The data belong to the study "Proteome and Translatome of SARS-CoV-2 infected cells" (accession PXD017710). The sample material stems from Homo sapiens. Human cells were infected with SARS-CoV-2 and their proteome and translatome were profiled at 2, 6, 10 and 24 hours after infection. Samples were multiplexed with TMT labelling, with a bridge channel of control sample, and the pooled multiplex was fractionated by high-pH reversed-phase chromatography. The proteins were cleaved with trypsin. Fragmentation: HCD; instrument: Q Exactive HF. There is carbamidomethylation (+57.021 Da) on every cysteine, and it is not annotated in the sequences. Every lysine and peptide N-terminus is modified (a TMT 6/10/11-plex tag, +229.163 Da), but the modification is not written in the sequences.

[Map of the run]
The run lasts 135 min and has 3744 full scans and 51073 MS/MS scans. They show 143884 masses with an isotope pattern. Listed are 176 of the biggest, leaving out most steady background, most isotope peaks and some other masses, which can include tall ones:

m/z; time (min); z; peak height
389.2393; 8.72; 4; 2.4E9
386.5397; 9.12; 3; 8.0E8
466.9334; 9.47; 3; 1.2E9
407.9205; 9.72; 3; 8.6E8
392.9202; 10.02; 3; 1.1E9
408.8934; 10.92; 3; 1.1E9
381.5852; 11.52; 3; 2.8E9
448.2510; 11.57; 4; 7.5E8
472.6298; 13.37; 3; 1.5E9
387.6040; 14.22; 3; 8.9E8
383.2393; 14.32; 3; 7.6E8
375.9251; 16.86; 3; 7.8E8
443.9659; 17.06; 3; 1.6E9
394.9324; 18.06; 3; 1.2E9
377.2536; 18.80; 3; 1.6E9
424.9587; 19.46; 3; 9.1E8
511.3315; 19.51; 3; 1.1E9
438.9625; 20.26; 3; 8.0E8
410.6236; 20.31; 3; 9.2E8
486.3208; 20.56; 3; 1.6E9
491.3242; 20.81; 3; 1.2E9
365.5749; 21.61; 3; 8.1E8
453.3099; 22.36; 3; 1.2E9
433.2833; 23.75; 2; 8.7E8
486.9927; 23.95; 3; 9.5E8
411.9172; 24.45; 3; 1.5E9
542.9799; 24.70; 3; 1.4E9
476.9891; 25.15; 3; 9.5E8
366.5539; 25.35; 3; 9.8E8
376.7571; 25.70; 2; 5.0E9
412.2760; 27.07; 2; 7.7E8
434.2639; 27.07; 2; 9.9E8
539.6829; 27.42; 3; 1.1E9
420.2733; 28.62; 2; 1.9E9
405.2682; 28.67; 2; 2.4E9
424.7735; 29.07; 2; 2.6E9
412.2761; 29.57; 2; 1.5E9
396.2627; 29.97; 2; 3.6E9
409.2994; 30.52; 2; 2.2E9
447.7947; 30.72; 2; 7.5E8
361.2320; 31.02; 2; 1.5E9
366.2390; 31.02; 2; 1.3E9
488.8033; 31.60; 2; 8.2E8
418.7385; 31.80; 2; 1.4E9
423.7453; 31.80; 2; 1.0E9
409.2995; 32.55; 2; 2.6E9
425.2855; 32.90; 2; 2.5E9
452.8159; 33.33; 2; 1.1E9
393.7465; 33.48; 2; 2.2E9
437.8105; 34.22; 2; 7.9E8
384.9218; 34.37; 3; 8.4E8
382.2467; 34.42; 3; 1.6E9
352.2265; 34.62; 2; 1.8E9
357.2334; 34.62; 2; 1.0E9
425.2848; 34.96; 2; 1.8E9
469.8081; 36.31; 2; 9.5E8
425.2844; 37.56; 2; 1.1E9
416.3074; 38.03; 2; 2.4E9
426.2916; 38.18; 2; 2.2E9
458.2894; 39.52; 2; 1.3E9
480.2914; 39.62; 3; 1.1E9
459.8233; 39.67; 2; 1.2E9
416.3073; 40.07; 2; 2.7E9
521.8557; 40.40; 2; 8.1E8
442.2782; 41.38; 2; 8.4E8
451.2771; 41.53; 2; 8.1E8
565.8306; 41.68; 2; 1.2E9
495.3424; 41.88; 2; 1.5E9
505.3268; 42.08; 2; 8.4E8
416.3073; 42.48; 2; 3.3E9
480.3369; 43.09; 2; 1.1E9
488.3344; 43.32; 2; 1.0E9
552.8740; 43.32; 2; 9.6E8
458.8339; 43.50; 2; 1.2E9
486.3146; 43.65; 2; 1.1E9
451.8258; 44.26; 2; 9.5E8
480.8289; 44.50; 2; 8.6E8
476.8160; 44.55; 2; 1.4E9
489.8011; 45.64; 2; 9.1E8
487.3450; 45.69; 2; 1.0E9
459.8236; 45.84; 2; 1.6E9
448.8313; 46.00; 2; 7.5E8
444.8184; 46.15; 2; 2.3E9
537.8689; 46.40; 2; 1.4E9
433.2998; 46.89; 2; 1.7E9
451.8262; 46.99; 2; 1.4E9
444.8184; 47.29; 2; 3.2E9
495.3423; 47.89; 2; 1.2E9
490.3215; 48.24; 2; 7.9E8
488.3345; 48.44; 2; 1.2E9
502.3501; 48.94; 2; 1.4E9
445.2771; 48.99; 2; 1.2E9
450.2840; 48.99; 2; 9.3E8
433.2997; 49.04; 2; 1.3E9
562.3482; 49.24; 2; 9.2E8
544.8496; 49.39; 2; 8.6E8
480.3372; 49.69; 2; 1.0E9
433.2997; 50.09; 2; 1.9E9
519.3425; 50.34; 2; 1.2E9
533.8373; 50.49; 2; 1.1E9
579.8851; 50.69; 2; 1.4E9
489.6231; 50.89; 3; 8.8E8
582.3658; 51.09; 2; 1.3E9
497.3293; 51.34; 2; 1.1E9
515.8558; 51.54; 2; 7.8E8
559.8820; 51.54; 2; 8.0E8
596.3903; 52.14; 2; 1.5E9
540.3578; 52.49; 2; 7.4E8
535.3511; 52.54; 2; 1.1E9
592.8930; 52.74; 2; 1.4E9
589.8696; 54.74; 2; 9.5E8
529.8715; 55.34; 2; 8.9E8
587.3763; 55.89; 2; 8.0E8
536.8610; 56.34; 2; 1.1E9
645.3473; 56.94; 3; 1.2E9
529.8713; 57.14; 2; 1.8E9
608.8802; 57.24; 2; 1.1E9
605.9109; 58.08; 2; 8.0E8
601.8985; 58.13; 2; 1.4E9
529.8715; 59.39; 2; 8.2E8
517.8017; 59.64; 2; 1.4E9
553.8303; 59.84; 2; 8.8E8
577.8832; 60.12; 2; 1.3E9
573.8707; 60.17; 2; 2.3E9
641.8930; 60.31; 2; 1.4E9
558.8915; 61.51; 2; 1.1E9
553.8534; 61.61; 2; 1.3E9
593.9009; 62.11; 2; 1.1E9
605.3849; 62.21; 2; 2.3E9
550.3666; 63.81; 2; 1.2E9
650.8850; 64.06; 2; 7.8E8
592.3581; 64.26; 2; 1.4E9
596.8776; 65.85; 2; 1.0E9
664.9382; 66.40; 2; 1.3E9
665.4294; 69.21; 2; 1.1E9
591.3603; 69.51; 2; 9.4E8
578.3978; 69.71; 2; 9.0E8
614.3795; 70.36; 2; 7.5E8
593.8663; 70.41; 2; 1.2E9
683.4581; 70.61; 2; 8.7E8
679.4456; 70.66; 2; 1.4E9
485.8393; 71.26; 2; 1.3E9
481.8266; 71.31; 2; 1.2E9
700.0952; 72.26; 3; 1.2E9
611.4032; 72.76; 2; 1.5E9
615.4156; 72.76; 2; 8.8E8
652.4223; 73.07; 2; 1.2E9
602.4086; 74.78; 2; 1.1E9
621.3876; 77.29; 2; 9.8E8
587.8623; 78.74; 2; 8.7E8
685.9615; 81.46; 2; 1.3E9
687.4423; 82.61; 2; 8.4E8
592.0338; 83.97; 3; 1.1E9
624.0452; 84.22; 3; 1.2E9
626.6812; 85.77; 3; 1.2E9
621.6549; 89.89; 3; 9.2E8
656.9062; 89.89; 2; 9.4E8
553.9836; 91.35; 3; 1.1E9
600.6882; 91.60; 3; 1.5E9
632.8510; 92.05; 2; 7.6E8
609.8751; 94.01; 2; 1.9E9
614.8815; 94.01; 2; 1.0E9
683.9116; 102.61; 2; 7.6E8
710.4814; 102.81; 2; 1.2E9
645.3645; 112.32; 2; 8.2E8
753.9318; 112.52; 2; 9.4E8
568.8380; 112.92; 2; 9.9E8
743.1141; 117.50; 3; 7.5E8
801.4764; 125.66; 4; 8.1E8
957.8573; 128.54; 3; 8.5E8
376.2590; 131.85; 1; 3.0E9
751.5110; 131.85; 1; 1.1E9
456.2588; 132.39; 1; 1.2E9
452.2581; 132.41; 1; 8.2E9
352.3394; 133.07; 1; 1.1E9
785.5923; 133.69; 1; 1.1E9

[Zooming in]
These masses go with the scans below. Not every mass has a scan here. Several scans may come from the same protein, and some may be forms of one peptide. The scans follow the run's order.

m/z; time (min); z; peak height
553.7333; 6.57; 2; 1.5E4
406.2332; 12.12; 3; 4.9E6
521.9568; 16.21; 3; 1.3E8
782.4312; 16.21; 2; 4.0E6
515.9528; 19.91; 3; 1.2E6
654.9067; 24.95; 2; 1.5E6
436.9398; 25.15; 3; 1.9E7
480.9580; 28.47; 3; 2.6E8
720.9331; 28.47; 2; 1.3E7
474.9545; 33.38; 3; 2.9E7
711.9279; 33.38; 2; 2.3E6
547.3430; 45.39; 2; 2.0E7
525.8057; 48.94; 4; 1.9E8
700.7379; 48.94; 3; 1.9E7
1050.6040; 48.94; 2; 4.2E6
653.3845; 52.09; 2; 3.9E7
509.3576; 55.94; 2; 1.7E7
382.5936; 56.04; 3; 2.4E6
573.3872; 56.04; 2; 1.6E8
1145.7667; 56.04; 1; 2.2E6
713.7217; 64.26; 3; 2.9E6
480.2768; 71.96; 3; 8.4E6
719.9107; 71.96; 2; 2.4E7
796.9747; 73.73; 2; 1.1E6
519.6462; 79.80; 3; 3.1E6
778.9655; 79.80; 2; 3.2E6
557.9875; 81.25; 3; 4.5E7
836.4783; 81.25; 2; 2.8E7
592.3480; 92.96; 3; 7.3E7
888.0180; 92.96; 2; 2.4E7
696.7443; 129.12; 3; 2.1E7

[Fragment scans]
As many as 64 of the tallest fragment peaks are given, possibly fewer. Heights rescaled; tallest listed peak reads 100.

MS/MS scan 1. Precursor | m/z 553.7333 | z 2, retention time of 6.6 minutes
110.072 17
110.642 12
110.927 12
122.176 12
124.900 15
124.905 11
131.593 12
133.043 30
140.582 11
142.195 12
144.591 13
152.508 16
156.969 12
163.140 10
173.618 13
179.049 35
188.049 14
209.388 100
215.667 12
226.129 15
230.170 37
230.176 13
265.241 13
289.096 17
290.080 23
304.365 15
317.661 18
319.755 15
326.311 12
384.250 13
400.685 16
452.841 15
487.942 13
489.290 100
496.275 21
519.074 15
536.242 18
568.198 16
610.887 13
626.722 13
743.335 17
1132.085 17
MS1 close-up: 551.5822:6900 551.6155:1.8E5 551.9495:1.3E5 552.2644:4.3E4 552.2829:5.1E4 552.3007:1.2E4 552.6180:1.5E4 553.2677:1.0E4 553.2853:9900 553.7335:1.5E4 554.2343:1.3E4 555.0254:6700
Peptide: unassigned

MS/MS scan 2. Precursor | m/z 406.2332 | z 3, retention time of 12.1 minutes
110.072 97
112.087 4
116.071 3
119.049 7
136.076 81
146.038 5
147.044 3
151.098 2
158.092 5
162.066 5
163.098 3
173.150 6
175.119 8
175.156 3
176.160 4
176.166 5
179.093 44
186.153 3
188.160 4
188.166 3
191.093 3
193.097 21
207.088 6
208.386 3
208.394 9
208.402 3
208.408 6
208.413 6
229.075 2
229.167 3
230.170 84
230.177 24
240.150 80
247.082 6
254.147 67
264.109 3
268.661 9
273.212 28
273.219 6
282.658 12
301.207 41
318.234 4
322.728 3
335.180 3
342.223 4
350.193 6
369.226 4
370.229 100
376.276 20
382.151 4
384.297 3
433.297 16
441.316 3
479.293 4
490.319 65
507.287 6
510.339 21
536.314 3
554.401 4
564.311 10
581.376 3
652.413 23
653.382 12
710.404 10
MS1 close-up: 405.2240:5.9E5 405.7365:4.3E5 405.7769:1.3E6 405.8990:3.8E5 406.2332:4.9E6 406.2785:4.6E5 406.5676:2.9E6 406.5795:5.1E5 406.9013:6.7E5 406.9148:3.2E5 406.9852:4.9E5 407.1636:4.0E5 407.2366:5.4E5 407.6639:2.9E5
Peptide: AS(-h2o)HGYGGK
P(correct): 90%
Protein: Src substrate cortactin (CTTN, Q14247)
Ions assigned:
* 370.23 = b2
* 110.07 = immonium H
* 230.17 = intact tag
* 136.08 = immonium Y
* 254.15 = b3 2+
* 490.32 = y3
* 179.09 = internal S(-h2o)H-CO
* 301.21 = b1
* 273.21 = a1
* 376.28 = y1
* 433.30 = y2
* 282.66 = b4 2+
* 653.38 = y4
* 710.40 = y5
* 564.31 = b4
* 507.29 = b3
* 207.09 = internal S(-h2o)H
* 479.29 = a3
* 264.11 = internal S(-h2o)HG
* 536.31 = a4

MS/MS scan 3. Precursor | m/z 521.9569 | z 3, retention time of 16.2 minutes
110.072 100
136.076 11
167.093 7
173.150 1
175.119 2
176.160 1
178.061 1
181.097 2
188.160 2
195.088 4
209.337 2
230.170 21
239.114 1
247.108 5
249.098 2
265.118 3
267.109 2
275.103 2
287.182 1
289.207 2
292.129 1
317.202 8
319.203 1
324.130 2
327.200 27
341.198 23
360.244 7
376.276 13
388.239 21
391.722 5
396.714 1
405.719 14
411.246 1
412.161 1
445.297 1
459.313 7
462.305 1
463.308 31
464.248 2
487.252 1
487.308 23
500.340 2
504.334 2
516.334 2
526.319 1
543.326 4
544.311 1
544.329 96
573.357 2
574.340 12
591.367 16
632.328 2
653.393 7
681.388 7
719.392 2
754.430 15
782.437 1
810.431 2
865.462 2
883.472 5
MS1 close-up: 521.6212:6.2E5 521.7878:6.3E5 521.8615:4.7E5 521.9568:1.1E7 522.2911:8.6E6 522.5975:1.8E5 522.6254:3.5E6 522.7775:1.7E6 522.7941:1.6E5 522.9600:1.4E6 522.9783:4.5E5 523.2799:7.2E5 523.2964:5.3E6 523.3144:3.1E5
Peptide: SAVGHEYQSK
P(correct): 99%
Protein: Src substrate cortactin (CTTN, Q14247)
Ions assigned:
* 110.07 = immonium H
* 544.33 = b4
* 463.31 = y2
* 341.20 = b5 2+
* 487.31 = b3
* 388.24 = b2
* 230.17 = intact tag
* 591.37 = y3
* 754.43 = y4
* 405.72 = b6 2+
* 376.28 = y1
* 574.34 = y3-NH3
* 136.08 = immonium Y
* 317.20 = b1
* 653.39 = a5
* 459.31 = a3
* 167.09 = internal GH-CO
* 360.24 = a2
* 681.39 = b5
* 883.47 = y5
* 195.09 = internal GH
* 267.11 = internal HE
* 810.43 = b6
* 573.36 = y3-H2O
* 865.46 = y5-H2O
* 516.33 = a4
* 324.13 = internal GHE
* 249.10 = internal HE-H2O
* 289.21 = a1
* 396.71 = b6-H2O 2+
* 287.18 = y3-H2O 2+
* 239.11 = internal HE-CO
* 292.13 = internal YQ
* 487.25 = b7 2+
* 526.32 = b4-H2O
* 782.44 = a6
* 445.30 = y2-H2O

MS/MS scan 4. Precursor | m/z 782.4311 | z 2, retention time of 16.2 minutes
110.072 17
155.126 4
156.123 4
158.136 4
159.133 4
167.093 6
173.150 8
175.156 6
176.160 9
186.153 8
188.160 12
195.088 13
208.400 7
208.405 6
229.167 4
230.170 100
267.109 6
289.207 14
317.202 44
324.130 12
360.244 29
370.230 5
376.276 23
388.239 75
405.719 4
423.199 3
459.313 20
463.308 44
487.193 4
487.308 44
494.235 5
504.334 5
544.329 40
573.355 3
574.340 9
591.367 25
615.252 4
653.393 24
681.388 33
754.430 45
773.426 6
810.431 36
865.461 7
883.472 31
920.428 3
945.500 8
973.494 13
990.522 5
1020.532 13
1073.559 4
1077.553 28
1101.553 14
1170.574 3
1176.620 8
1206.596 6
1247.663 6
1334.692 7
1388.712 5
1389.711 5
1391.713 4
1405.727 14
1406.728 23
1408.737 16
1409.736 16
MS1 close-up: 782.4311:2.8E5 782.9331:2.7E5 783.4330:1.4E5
The same neutral mass as scan 3, in a different charge state and at about the same time. Shared peaks include scan 3's b5, b6, b6 2+, y1, y2, y3, y4 and y5.
Peptide: SAVGHEYQSK
P(correct): 99%
Protein: Src substrate cortactin (CTTN, Q14247)
Ions assigned:
* 230.17 = intact tag
* 388.24 = b2
* 754.43 = y4
* 487.31 = b3
* 463.31 = y2
* 317.20 = b1
* 544.33 = b4
* 810.43 = b6
* 681.39 = b5
* 883.47 = y5
* 360.24 = a2
* 1077.55 = y7
* 591.37 = y3
* 653.39 = a5
* 376.28 = y1
* 459.31 = a3
* 110.07 = immonium H
* 289.21 = a1
* 1101.55 = b8
* 973.49 = b7
* 195.09 = internal GH
* 1020.53 = y6
* 324.13 = internal GHE
* 574.34 = y3-NH3
* 945.50 = a7
* 1176.62 = y8
* 865.46 = y5-H2O
* 167.09 = internal GH-CO
* 267.11 = internal HE
* 773.43 = precursor-H2O 2+
* 1247.66 = y9
* 370.23 = b2-H2O
* 405.72 = b6 2+
* 487.19 = internal GHEY
* 1073.56 = a8
* 423.20 = internal VGHE
* 573.36 = y3-H2O
* 1170.57 = b9-H2O

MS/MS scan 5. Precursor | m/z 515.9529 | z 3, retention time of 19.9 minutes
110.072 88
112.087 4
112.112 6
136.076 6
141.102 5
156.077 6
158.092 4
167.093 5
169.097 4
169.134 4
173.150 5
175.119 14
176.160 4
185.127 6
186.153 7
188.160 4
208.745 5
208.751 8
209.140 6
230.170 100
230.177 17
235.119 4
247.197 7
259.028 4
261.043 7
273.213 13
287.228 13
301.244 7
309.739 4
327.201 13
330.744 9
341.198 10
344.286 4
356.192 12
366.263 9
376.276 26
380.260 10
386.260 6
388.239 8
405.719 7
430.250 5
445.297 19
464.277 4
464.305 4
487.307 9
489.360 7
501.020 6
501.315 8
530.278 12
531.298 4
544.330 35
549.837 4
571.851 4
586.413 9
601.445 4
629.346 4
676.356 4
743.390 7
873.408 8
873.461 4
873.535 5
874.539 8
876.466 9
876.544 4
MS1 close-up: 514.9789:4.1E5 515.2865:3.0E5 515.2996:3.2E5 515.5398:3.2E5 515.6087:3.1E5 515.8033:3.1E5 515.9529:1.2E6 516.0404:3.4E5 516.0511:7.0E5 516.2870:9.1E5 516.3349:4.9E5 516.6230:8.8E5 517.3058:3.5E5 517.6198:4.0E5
Compared with scan 4, this peptide measures about 18.01 Da lighter. Recurring here: scan 4's b2, b3, b4, b6 2+ and y1. Shifted by that mass: scan 4's y2 to 445.30.
Peptide: SAVGHEYQS(-h2o)K
P(correct): 90%
Protein: Src substrate cortactin (CTTN, Q14247)
Ions assigned:
* 230.17 = intact tag
* 110.07 = immonium H
* 544.33 = b4
* 376.28 = y1
* 445.30 = y2
* 530.28 = y7 2+
* 341.20 = b5 2+
* 487.31 = b3
* 388.24 = b2
* 405.72 = b6 2+
* 136.08 = immonium Y

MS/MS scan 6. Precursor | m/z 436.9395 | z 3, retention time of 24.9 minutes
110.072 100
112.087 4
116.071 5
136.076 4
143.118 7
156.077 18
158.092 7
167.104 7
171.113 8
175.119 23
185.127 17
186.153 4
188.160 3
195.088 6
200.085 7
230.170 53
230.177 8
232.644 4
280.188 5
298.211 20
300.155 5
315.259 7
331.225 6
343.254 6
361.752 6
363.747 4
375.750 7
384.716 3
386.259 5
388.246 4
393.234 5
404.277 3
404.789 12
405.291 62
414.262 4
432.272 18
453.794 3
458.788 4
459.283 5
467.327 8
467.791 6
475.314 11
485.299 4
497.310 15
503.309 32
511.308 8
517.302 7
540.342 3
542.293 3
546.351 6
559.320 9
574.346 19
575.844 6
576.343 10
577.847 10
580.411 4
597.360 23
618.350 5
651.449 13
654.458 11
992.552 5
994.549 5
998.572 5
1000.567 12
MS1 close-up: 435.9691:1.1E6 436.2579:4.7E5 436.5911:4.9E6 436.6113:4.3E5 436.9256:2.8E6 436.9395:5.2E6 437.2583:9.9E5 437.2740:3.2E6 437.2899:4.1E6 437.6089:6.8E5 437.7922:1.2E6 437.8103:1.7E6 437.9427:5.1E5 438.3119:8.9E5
Peptide: YKPSSLR
P(correct): 90%
Protein: NADH dehydrogenase [ubiquinone] 1 beta subcomplex subunit 4 (NDUFB4, O95168)
Ions assigned:
* 230.17 = intact tag
* 175.12 = y1
* 559.32 = y5
* 511.31 = b5 2+
* 158.09 = y1-NH3
* 375.75 = b2 2+
* 467.79 = b4 2+
* 459.28 = b4-NH3 2+
* 393.23 = b1
* 458.79 = y6 2+
* 136.08 = immonium Y
* 112.09 = immonium R-NH3
* 542.29 = y5-NH3

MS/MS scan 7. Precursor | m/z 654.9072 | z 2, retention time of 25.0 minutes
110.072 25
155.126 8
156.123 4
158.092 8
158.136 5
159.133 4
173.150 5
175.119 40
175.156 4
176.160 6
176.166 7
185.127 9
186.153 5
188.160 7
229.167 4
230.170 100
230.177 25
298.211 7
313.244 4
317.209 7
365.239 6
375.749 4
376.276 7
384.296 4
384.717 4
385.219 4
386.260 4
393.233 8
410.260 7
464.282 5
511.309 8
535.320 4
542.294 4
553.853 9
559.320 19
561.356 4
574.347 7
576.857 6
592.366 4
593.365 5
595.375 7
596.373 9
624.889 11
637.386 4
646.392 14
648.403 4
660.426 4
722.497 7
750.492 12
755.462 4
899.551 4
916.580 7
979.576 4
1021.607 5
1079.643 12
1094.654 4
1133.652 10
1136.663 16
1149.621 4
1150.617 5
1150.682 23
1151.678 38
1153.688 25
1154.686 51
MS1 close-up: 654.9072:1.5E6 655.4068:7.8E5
Same neutral mass as scan 6, at another charge and at about the same time. The peaks in common include that scan's b1, b5 2+, y1 and y5.
Peptide: YKPSSLR
P(correct): 90%
Protein: NADH dehydrogenase [ubiquinone] 1 beta subcomplex subunit 4 (NDUFB4, O95168)
Ions assigned:
* 230.17 = intact tag
* 175.12 = y1
* 559.32 = y5
* 646.39 = precursor-NH3 2+
* 750.49 = b2
* 393.23 = b1
* 158.09 = y1-NH3
* 511.31 = b5 2+
* 916.58 = y6
* 722.50 = a2
* 365.24 = a1
* 1021.61 = b5
* 542.29 = y5-NH3
* 899.55 = y6-NH3

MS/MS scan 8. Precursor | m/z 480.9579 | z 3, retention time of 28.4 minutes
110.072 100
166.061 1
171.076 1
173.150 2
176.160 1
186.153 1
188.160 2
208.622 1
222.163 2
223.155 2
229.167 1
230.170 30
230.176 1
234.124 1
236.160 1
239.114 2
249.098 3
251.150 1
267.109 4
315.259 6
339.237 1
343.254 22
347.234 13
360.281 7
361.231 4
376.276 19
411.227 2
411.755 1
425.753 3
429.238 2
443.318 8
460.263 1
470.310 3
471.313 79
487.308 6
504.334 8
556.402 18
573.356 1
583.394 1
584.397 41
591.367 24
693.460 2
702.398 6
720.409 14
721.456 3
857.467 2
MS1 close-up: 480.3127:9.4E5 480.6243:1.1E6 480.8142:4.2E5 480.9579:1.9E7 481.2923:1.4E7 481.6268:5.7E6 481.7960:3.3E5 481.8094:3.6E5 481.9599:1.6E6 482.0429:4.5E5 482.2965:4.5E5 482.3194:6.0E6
Peptide: LQLHESQK
P(correct): 99%
Protein: Src substrate cortactin (CTTN, Q14247)
Ions assigned:
* 110.07 = immonium H
* 471.31 = b2
* 584.40 = b3
* 230.17 = intact tag
* 591.37 = y3
* 343.25 = b1
* 376.28 = y1
* 556.40 = a3
* 720.41 = y4
* 443.32 = a2
* 504.33 = y2
* 487.31 = y2-NH3
* 315.26 = a1
* 702.40 = y4-H2O
* 361.23 = b4 2+
* 267.11 = internal HE
* 425.75 = b5 2+
* 249.10 = internal HE-H2O
* 721.46 = b4
* 239.11 = internal HE-CO
* 223.16 = internal LH-CO
* 693.46 = a4
* 857.47 = y5
* 429.24 = y5 2+
* 251.15 = internal LH
* 460.26 = b6-H2O 2+
* 573.36 = y3-H2O

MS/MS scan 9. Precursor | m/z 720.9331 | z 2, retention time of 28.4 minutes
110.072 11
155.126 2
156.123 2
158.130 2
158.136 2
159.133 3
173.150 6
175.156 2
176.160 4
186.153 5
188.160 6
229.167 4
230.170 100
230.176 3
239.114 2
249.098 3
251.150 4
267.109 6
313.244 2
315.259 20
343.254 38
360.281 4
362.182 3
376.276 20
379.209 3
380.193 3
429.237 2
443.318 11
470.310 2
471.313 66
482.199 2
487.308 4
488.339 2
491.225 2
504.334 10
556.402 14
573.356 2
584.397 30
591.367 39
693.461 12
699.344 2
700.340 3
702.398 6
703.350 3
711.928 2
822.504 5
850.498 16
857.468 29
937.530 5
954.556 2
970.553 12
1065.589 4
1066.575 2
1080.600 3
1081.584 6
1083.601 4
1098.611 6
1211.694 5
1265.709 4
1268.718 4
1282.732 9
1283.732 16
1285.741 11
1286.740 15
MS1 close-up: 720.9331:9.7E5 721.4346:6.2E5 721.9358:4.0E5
Same neutral mass as scan 8, at another charge and at about the same time. Shared peaks include that scan's b1, b2, b3, y1, y2, y3, y5 and y5 2+.
Peptide: LQLHESQK
P(correct): 99%
Protein: Src substrate cortactin (CTTN, Q14247)
Ions assigned:
* 230.17 = intact tag
* 471.31 = b2
* 591.37 = y3
* 343.25 = b1
* 584.40 = b3
* 857.47 = y5
* 315.26 = a1
* 376.28 = y1
* 850.50 = b5
* 556.40 = a3
* 970.55 = y6
* 110.07 = immonium H
* 443.32 = a2
* 504.33 = y2
* 702.40 = y4-H2O
* 267.11 = internal HE
* 1098.61 = y7
* 1081.58 = y7-NH3
* 937.53 = b6
* 822.50 = a5
* 1065.59 = b7
* 251.15 = internal LH
* 487.31 = y2-NH3
* 380.19 = internal LHE
* 249.10 = internal HE-H2O
* 362.18 = internal LHE-H2O
* 379.21 = internal QLH
* 1080.60 = y7-H2O
* 573.36 = y3-H2O
* 429.24 = y5 2+
* 711.93 = precursor-H2O 2+
* 482.20 = internal HESQ
* 239.11 = internal HE-CO

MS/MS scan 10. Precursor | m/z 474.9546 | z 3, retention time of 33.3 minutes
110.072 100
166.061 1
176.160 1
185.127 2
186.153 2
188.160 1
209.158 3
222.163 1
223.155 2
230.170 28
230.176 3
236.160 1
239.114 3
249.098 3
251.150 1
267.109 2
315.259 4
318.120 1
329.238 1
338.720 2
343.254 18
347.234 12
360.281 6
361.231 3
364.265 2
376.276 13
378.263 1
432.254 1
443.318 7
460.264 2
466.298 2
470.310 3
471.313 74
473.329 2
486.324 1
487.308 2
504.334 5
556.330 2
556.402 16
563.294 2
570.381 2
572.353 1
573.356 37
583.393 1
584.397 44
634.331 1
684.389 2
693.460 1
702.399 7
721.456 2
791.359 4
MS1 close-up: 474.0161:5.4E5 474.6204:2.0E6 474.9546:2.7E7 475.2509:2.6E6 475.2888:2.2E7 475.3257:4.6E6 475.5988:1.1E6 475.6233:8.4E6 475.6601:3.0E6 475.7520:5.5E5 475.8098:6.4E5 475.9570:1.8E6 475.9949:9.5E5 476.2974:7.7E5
Relative to scan 9, this peptide measures about 18.01 Da lighter. Shared peaks include that scan's b1, b2, b3, y1 and y2. Shifted by that mass: scan 9's y3 to 573.36.
Peptide: LQLHES(-h2o)QK
P(correct): 90%
Protein: Src substrate cortactin (CTTN, Q14247)
Ions assigned:
* 110.07 = immonium H
* 471.31 = b2
* 584.40 = b3
* 573.36 = y3
* 230.17 = intact tag
* 343.25 = b1
* 556.40 = a3
* 376.28 = y1
* 702.40 = y4
* 443.32 = a2
* 504.33 = y2
* 315.26 = a1
* 361.23 = b4 2+
* 249.10 = internal HE-H2O
* 239.11 = internal HE-CO
* 487.31 = y2-NH3
* 267.11 = internal HE
* 460.26 = b6 2+
* 556.33 = y3-NH3
* 684.39 = y4-H2O
* 721.46 = b4
* 223.16 = internal LH-CO
* 486.32 = y2-H2O
* 251.15 = internal LH
* 693.46 = a4

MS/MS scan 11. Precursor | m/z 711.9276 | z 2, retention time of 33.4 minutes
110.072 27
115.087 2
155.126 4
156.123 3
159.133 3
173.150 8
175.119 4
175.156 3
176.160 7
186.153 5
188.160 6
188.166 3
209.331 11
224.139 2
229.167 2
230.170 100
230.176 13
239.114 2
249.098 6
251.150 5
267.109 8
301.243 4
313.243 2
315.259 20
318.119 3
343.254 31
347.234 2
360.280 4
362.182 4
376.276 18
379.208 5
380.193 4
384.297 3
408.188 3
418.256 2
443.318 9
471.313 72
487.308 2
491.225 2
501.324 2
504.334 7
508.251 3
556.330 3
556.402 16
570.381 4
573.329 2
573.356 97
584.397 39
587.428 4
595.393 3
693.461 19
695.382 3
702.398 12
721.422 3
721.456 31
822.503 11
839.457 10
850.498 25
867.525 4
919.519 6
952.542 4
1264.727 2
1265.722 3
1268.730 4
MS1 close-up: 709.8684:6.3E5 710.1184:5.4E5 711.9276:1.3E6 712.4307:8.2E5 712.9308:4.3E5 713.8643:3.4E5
The same neutral mass as scan 10, in a different charge state and at about the same time. The peaks in common include that scan's b1, b2, b3, b4, y1, y2, y3 and y4.
Peptide: LQLHES(-h2o)QK
P(correct): 90%
Protein: Src substrate cortactin (CTTN, Q14247)
Ions assigned:
* 230.17 = intact tag
* 573.36 = y3
* 471.31 = b2
* 584.40 = b3
* 721.46 = b4
* 343.25 = b1
* 110.07 = immonium H
* 850.50 = b5
* 315.26 = a1
* 693.46 = a4
* 376.28 = y1
* 556.40 = a3
* 702.40 = y4
* 822.50 = a5
* 839.46 = y5
* 443.32 = a2
* 267.11 = internal HE
* 504.33 = y2
* 919.52 = b6
* 249.10 = internal HE-H2O
* 379.21 = internal QLH
* 251.15 = internal LH
* 362.18 = internal LHE-H2O
* 380.19 = internal LHE
* 952.54 = y6
* 556.33 = y3-NH3
* 508.25 = internal QLHE
* 487.31 = y2-NH3
* 239.11 = internal HE-CO

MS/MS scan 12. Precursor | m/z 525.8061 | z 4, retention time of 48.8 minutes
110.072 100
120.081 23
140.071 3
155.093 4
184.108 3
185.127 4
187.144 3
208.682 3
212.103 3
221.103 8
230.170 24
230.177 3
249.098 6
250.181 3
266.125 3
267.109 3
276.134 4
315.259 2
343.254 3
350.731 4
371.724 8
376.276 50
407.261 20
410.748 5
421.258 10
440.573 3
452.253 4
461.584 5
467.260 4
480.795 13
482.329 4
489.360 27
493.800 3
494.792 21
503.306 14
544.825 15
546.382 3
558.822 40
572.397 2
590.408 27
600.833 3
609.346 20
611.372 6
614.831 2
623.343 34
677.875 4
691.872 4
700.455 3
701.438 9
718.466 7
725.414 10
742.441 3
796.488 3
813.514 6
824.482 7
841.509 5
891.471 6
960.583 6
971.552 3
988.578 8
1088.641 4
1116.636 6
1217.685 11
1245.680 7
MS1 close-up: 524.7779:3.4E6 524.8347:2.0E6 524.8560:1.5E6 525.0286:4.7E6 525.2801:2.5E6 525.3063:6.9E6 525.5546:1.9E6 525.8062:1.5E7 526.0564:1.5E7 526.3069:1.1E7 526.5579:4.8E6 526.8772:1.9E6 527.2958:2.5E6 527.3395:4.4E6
Peptide: LRENVFQEHQTLK
P(correct): 99%
Protein: Src substrate cortactin (CTTN, Q14247)
Ions assigned:
* 110.07 = immonium H
* 376.28 = y1
* 558.82 = b7 2+
* 623.34 = b8 2+
* 489.36 = y2
* 590.41 = y3
* 230.17 = intact tag
* 120.08 = immonium F
* 494.79 = b6 2+
* 1217.69 = a8
* 725.41 = b4-NH3
* 421.26 = b5 2+
* 701.44 = y4-NH3
* 371.72 = b4 2+
* 988.58 = b6
* 824.48 = b5-NH3
* 1245.68 = b8
* 718.47 = y4
* 249.10 = internal EH-H2O
* 960.58 = a6
* 1116.64 = b7
* 813.51 = a5
* 611.37 = b3-NH3
* 841.51 = b5
* 461.58 = b9 3+
* 482.33 = b2-NH3
* 350.73 = y4-H2O 2+
* 691.87 = b9 2+
* 1088.64 = a7
* 276.13 = internal FQ
* 267.11 = internal EH
* 343.25 = b1
* 266.13 = internal HQ
* 700.46 = y4-H2O
* 971.55 = b6-NH3
* 250.18 = b2 2+
* 742.44 = b4
* 572.40 = y3-H2O
* 614.83 = b8-NH3 2+
* 315.26 = a1

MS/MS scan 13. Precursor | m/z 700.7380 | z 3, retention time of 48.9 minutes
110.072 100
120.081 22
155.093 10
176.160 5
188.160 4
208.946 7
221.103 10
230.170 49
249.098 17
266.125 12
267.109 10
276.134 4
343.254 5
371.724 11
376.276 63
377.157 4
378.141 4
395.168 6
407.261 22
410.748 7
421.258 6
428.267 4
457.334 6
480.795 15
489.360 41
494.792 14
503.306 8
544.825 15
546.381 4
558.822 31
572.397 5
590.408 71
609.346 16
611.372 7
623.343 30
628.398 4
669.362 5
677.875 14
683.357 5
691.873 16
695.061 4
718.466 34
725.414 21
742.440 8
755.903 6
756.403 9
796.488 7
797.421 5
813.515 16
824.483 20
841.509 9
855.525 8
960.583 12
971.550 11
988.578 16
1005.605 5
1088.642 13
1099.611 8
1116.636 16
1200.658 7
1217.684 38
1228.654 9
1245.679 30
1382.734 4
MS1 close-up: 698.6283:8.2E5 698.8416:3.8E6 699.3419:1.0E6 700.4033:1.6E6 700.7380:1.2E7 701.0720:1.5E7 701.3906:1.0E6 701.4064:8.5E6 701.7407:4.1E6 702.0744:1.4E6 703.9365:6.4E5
Same neutral mass as scan 12, at another charge and at about the same time. Shared peaks include that scan's b7 2+, b8, b8 2+, b9 2+, y1, y2, y3 and y4.
Peptide: LRENVFQEHQTLK
P(correct): 99%
Protein: Src substrate cortactin (CTTN, Q14247)
Ions assigned:
* 110.07 = immonium H
* 590.41 = y3
* 376.28 = y1
* 230.17 = intact tag
* 489.36 = y2
* 1217.68 = a8
* 718.47 = y4
* 558.82 = b7 2+
* 1245.68 = b8
* 623.34 = b8 2+
* 120.08 = immonium F
* 725.41 = b4-NH3
* 824.48 = b5-NH3
* 249.10 = internal EH-H2O
* 813.52 = a5
* 988.58 = b6
* 1116.64 = b7
* 691.87 = b9 2+
* 494.79 = b6 2+
* 1088.64 = a7
* 960.58 = a6
* 266.13 = internal HQ
* 371.72 = b4 2+
* 971.55 = b6-NH3
* 267.11 = internal EH
* 1228.65 = b8-NH3
* 841.51 = b5
* 756.40 = b10 2+ 13C
* 742.44 = b4
* 1099.61 = b7-NH3
* 855.53 = y5
* 611.37 = b3-NH3
* 421.26 = b5 2+
* 395.17 = internal QEH
* 755.90 = b10 2+
* 683.36 = b9-NH3 2+
* 343.25 = b1
* 572.40 = y3-H2O
* 797.42 = b11-H2O 2+
* 377.16 = internal QEH-H2O
* 428.27 = y5 2+
* 1382.73 = b9
* 695.06 = precursor-NH3 3+
* 628.40 = b3
* 276.13 = internal FQ

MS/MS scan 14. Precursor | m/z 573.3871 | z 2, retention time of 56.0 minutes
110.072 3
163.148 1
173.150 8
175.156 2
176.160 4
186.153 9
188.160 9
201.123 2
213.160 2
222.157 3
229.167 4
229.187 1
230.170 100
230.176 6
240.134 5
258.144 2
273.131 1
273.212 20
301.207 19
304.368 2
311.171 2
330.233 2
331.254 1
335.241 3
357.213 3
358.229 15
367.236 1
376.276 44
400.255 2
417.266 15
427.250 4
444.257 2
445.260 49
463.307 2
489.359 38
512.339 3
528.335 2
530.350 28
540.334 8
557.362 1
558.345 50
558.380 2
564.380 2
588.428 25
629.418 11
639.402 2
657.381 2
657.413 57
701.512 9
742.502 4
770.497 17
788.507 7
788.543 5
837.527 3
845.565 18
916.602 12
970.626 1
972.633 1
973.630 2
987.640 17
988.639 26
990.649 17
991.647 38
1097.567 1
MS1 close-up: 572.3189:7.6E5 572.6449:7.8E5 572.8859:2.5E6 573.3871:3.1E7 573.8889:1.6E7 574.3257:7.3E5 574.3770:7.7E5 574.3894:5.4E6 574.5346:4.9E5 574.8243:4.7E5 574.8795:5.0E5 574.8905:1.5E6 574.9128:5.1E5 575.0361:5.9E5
Peptide: AGSIVLK
P(correct): 99%
Protein: Actin-related protein 2/3 complex subunit 5 (ARPC5, O15511)
Ions assigned:
* 230.17 = intact tag
* 657.41 = b5
* 558.35 = b4
* 445.26 = b3
* 376.28 = y1
* 489.36 = y2
* 530.35 = a4
* 588.43 = y3
* 273.21 = a1
* 301.21 = b1
* 845.57 = y6
* 770.50 = b6
* 417.27 = a3
* 358.23 = b2
* 629.42 = a5
* 701.51 = y4
* 540.33 = b4-H2O
* 240.13 = internal GSI-H2O
* 788.54 = y5
* 427.25 = b3-H2O
* 742.50 = a6
* 357.21 = internal GSIV
* 564.38 = precursor-H2O 2+
* 330.23 = a2
* 258.14 = internal GSI
* 213.16 = internal IV
* 201.12 = internal SI
* 639.40 = b5-H2O

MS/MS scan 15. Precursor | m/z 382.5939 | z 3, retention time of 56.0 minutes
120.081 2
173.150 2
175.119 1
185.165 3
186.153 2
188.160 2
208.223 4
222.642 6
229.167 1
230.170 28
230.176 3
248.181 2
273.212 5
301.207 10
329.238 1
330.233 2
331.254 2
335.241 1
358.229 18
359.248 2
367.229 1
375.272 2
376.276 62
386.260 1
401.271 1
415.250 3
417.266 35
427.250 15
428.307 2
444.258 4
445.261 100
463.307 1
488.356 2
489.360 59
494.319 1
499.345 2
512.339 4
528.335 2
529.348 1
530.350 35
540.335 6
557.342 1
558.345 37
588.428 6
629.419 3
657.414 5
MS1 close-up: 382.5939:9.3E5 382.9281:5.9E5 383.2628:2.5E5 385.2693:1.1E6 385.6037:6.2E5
The same neutral mass as scan 14, in a different charge state and at about the same time. Recurring here: that scan's b1, b2, b3, b4, b5, y1, y2 and y3.
Peptide: AGSIVLK
P(correct): 99%
Protein: Actin-related protein 2/3 complex subunit 5 (ARPC5, O15511)
Ions assigned:
* 445.26 = b3
* 376.28 = y1
* 489.36 = y2
* 558.35 = b4
* 530.35 = a4
* 417.27 = a3
* 230.17 = intact tag
* 358.23 = b2
* 427.25 = b3-H2O
* 301.21 = b1
* 540.34 = b4-H2O
* 588.43 = y3
* 273.21 = a1
* 657.41 = b5
* 629.42 = a5
* 330.23 = a2
* 359.25 = y1-NH3
* 386.26 = y5-NH3 2+

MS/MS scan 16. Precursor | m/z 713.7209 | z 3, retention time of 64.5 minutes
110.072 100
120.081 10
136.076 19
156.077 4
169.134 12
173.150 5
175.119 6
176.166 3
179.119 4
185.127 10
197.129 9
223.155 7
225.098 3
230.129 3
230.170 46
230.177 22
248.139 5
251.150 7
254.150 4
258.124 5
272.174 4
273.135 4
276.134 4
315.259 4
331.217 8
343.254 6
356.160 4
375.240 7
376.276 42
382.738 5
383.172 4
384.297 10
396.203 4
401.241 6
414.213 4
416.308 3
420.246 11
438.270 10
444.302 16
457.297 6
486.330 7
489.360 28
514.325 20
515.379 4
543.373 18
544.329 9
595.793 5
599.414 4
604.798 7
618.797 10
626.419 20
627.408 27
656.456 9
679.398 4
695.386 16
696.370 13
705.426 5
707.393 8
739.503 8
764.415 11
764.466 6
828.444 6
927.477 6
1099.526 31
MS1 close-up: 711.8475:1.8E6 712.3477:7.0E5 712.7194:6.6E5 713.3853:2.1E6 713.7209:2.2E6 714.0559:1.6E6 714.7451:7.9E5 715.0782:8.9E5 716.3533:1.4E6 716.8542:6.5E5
Peptide: none found

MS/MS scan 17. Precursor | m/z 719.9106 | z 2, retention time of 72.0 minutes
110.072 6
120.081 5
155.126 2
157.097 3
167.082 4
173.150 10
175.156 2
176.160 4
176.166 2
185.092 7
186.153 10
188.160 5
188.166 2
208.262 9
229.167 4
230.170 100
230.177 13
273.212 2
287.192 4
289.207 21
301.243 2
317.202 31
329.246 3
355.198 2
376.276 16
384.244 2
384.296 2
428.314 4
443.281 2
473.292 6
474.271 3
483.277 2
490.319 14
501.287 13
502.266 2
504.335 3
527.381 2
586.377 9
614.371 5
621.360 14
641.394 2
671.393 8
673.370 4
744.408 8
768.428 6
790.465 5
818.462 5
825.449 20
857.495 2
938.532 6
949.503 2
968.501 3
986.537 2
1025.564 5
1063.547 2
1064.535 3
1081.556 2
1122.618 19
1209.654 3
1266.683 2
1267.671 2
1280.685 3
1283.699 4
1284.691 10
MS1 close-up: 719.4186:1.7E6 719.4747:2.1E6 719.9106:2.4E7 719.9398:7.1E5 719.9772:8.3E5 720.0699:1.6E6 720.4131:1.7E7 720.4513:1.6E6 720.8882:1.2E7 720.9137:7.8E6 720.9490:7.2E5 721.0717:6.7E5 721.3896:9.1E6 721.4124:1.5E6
Peptide: SPSIGFMNK
P(correct): 99%
Protein: Ubiquitin-conjugating enzyme E2 H (UBE2H, P62256)
Ions assigned:
* 230.17 = intact tag
* 317.20 = b1
* 289.21 = a1
* 825.45 = y5
* 1122.62 = y8
* 376.28 = y1
* 490.32 = y2
* 621.36 = y3
* 501.29 = b3
* 586.38 = a4
* 671.39 = b5
* 185.09 = internal PS
* 768.43 = y4
* 938.53 = y6
* 473.29 = a3
* 614.37 = b4
* 1025.56 = y7
* 818.46 = b6
* 790.47 = a6
* 120.08 = immonium F
* 167.08 = internal PS-H2O
* 157.10 = internal PS-CO
* 502.27 = internal PSIGF
* 949.50 = b7
* 1063.55 = b8
* 483.28 = b3-H2O
* 355.20 = internal PSIG

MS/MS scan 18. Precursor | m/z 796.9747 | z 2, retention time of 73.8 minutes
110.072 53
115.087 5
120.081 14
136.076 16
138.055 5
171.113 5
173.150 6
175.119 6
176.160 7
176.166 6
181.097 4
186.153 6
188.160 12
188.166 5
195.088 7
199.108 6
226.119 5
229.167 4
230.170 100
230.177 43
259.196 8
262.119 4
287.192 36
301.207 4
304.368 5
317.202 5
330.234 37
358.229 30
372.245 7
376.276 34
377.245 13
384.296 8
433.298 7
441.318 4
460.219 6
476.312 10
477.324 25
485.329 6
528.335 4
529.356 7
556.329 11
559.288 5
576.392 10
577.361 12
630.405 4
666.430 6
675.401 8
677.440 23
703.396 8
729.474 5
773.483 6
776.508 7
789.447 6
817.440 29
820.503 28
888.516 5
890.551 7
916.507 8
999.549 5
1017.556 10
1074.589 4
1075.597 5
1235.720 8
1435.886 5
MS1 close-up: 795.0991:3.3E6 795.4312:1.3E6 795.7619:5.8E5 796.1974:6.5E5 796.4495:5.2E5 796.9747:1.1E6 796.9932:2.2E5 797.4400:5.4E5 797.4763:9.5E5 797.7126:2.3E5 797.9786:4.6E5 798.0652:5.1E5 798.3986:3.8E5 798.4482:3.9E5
Peptide: GAPTFNVTVTK
P(correct): 99%
Protein: Profilin-1 (PFN1, P07737)
Ions assigned:
* 230.17 = intact tag
* 330.23 = a2
* 287.19 = b1
* 376.28 = y1
* 358.23 = b2
* 817.44 = b6
* 477.32 = y2
* 677.44 = y4
* 120.08 = immonium F
* 556.33 = b4
* 576.39 = y3
* 1017.56 = b8
* 916.51 = b7
* 703.40 = b5
* 259.20 = a1
* 1235.72 = y9
* 675.40 = a5
* 776.51 = y5
* 890.55 = y6
* 460.22 = internal PTFN
* 789.45 = a6
* 888.52 = a7
* 559.29 = internal PTFNV
* 999.55 = b8-H2O
* 528.34 = a4

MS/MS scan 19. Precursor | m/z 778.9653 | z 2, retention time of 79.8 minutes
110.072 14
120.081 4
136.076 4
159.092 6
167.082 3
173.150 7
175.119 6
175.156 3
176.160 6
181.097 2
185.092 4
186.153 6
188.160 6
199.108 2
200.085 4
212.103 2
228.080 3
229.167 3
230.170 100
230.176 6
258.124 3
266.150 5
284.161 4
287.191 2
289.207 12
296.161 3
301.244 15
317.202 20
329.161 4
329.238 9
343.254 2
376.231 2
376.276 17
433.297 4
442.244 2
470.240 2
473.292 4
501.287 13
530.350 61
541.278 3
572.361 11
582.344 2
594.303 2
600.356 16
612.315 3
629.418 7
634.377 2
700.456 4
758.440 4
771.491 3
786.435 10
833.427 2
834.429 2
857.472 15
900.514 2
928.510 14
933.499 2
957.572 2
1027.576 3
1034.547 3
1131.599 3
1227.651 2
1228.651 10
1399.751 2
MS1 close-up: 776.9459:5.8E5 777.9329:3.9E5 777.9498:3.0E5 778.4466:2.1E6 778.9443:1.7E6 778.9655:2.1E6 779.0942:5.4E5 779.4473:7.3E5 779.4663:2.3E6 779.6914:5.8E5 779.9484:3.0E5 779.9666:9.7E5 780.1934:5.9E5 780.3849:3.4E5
Peptide: SPSVWAAVPGK
P(correct): 99%
Protein: Profilin-1 (PFN1, P07737)
Ions assigned:
* 230.17 = intact tag
* 530.35 = y3
* 317.20 = b1
* 376.28 = y1
* 600.36 = b4
* 857.47 = b6
* 928.51 = b7
* 501.29 = b3
* 289.21 = a1
* 572.36 = a4
* 786.44 = b5
* 629.42 = y4
* 159.09 = immonium W
* 266.15 = internal PSV-H2O
* 433.30 = y2
* 185.09 = internal PS
* 329.16 = internal WAA
* 473.29 = a3
* 758.44 = a5
* 700.46 = y5
* 284.16 = internal PSV
* 167.08 = internal PS-H2O
* 258.12 = internal WA
* 612.32 = internal PSVWAA
* 1027.58 = b8
* 771.49 = y6
* 541.28 = internal PSVWA
* 900.51 = a7
* 957.57 = y7
* 582.34 = b4-H2O
* 470.24 = internal PSVW

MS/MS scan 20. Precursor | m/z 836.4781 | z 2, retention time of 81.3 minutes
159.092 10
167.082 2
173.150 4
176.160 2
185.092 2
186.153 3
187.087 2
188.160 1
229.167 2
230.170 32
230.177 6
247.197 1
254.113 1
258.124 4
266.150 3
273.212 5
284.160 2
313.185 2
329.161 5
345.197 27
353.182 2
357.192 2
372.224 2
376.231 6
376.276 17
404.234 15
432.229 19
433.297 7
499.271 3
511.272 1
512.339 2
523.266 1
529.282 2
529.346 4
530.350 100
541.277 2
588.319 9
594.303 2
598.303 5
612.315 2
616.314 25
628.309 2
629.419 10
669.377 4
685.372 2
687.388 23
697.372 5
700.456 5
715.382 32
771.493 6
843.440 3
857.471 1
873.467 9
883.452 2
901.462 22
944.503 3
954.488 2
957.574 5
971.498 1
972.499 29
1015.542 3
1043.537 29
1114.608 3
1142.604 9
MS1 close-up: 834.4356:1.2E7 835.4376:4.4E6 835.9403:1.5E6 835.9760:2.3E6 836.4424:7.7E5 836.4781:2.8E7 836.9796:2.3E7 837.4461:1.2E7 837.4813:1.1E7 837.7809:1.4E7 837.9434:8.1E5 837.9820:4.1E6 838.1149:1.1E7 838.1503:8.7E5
Relative to scan 19, the neutral mass is about 115.03 Da heavier. Shared peaks include scan 19's y1, y2, y3, y4, y5, y6 and y7. Shifted by that mass: scan 19's b1 to 432.23 (b2 here), b3 to 616.31 (b4 here), b4 to 715.38 (b5 here), b5 to 901.46 (b6 here), b6 to 972.50 (b7 here).
Peptide: DSPSVWAAVPGK
P(correct): 99%
Protein: Profilin-1 (PFN1, P07737)
Ions assigned:
* 530.35 = y3
* 715.38 = b5
* 230.17 = intact tag
* 1043.54 = b8
* 972.50 = b7
* 345.20 = b1
* 616.31 = b4
* 687.39 = a5
* 901.46 = b6
* 432.23 = b2
* 376.28 = y1
* 404.23 = a2
* 629.42 = y4
* 159.09 = immonium W
* 1142.60 = b9
* 588.32 = a4
* 873.47 = a6
* 433.30 = y2
* 771.49 = y6
* 598.30 = b4-H2O
* 700.46 = y5
* 697.37 = b5-H2O
* 957.57 = y7
* 329.16 = internal WAA
* 258.12 = internal WA
* 944.50 = a7
* 1015.54 = a8
* 266.15 = internal PSV-H2O
* 1114.61 = a9
* 284.16 = internal PSV
* 541.28 = internal PSVWA
* 185.09 = internal SP
* 612.32 = internal PSVWAA
* 954.49 = b7-H2O
* 357.19 = internal VWA
* 883.45 = b6-H2O
* 529.28 = b3
* 512.34 = y3-H2O
* 167.08 = internal SP-H2O
* 511.27 = b3-H2O

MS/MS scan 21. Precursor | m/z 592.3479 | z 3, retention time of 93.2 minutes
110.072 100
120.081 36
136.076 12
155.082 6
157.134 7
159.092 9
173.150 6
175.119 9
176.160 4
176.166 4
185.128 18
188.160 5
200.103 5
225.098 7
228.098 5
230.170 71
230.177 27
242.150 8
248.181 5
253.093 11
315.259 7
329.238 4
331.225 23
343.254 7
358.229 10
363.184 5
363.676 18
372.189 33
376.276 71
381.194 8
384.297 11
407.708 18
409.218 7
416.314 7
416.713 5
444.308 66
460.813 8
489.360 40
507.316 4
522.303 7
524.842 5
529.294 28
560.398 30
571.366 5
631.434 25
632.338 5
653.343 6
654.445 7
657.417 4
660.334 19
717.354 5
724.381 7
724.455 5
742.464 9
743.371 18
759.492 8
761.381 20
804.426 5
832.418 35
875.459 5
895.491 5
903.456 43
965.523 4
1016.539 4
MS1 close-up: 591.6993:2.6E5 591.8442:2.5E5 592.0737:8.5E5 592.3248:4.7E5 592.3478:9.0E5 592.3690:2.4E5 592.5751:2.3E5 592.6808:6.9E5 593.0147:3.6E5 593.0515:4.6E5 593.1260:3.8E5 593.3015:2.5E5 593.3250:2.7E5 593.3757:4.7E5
Peptide: QGNMTAALQAALK
P(correct): 99%
Protein: Actin-related protein 2/3 complex subunit 5 (ARPC5, O15511)
Ions assigned:
* 376.28 = y1
* 230.17 = intact tag
* 903.46 = b7
* 489.36 = y2
* 832.42 = b6
* 560.40 = y3
* 529.29 = b3
* 631.43 = y4
* 761.38 = b5
* 660.33 = b4
* 743.37 = b5-H2O
* 358.23 = b1
* 742.46 = y5-NH3
* 759.49 = y5
* 804.43 = a6
* 632.34 = a4
* 875.46 = a7
* 1016.54 = b8

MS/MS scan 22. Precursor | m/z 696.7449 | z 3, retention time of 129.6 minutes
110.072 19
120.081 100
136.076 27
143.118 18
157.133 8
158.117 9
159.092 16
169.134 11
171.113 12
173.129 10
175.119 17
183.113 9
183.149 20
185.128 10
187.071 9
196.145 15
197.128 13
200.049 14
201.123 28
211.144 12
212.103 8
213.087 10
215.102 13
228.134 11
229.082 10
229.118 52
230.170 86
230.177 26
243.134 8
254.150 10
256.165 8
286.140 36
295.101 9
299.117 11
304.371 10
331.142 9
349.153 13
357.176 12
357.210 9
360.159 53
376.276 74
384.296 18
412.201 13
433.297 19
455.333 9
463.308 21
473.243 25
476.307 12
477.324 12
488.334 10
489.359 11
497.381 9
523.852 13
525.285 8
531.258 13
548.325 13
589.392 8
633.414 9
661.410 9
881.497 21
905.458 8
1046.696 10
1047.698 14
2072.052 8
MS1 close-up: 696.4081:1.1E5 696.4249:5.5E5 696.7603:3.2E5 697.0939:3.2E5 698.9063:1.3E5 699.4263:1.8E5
Peptide: unassigned

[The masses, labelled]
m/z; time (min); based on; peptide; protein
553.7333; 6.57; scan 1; no label; -
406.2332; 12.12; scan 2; AS(-h2o)HGYGGK; CTTN
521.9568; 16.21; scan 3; SAVGHEYQSK; CTTN
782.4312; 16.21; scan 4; SAVGHEYQSK; CTTN
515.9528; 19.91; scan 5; SAVGHEYQS(-h2o)K; CTTN
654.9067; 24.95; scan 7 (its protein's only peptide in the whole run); YKPSSLR; NDUFB4 (rests on one peptide)
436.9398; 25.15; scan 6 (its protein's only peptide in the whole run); YKPSSLR; NDUFB4 (rests on one peptide)
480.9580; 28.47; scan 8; LQLHESQK; CTTN
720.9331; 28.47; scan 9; LQLHESQK; CTTN
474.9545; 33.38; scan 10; LQLHES(-h2o)QK; CTTN
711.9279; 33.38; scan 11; LQLHES(-h2o)QK; CTTN
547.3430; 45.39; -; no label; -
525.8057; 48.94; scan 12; LRENVFQEHQTLK; CTTN
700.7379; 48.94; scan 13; LRENVFQEHQTLK; CTTN
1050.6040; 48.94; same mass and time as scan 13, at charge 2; LRENVFQEHQTLK; CTTN
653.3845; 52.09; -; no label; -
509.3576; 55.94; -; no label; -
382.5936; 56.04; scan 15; AGSIVLK; ARPC5
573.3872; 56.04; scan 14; AGSIVLK; ARPC5
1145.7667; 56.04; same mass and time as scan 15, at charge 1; AGSIVLK; ARPC5
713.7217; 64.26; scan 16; no label; -
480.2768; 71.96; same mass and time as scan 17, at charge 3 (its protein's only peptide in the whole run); SPSIGFMNK; UBE2H (rests on one peptide)
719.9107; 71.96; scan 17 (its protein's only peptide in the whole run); SPSIGFMNK; UBE2H (rests on one peptide)
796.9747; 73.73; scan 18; GAPTFNVTVTK; PFN1
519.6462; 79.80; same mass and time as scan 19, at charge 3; SPSVWAAVPGK; PFN1
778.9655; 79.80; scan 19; SPSVWAAVPGK; PFN1
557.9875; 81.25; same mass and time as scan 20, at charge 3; DSPSVWAAVPGK; PFN1
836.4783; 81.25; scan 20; DSPSVWAAVPGK; PFN1
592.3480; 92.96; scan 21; QGNMTAALQAALK; ARPC5
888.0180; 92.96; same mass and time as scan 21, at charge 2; QGNMTAALQAALK; ARPC5
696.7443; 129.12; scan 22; no label; -

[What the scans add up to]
- Scans 2, 3, 4, 5, 8, 9, 10, 11, 12 and 13: 4 peptides of Src substrate cortactin (CTTN, Q14247). These scans cover residues 58-70, 80-87, 98-107 and 256-263 of its 550 residues.
- Scans 14, 15 and 21: 2 peptides of Actin-related protein 2/3 complex subunit 5 (ARPC5, O15511). These scans cover residues 48-60 and 75-81 of its 151 residues.
- Scans 18, 19 and 20: 3 peptides of Profilin-1 (PFN1, P07737). These scans cover residues 27-38 and 95-105 of its 140 residues.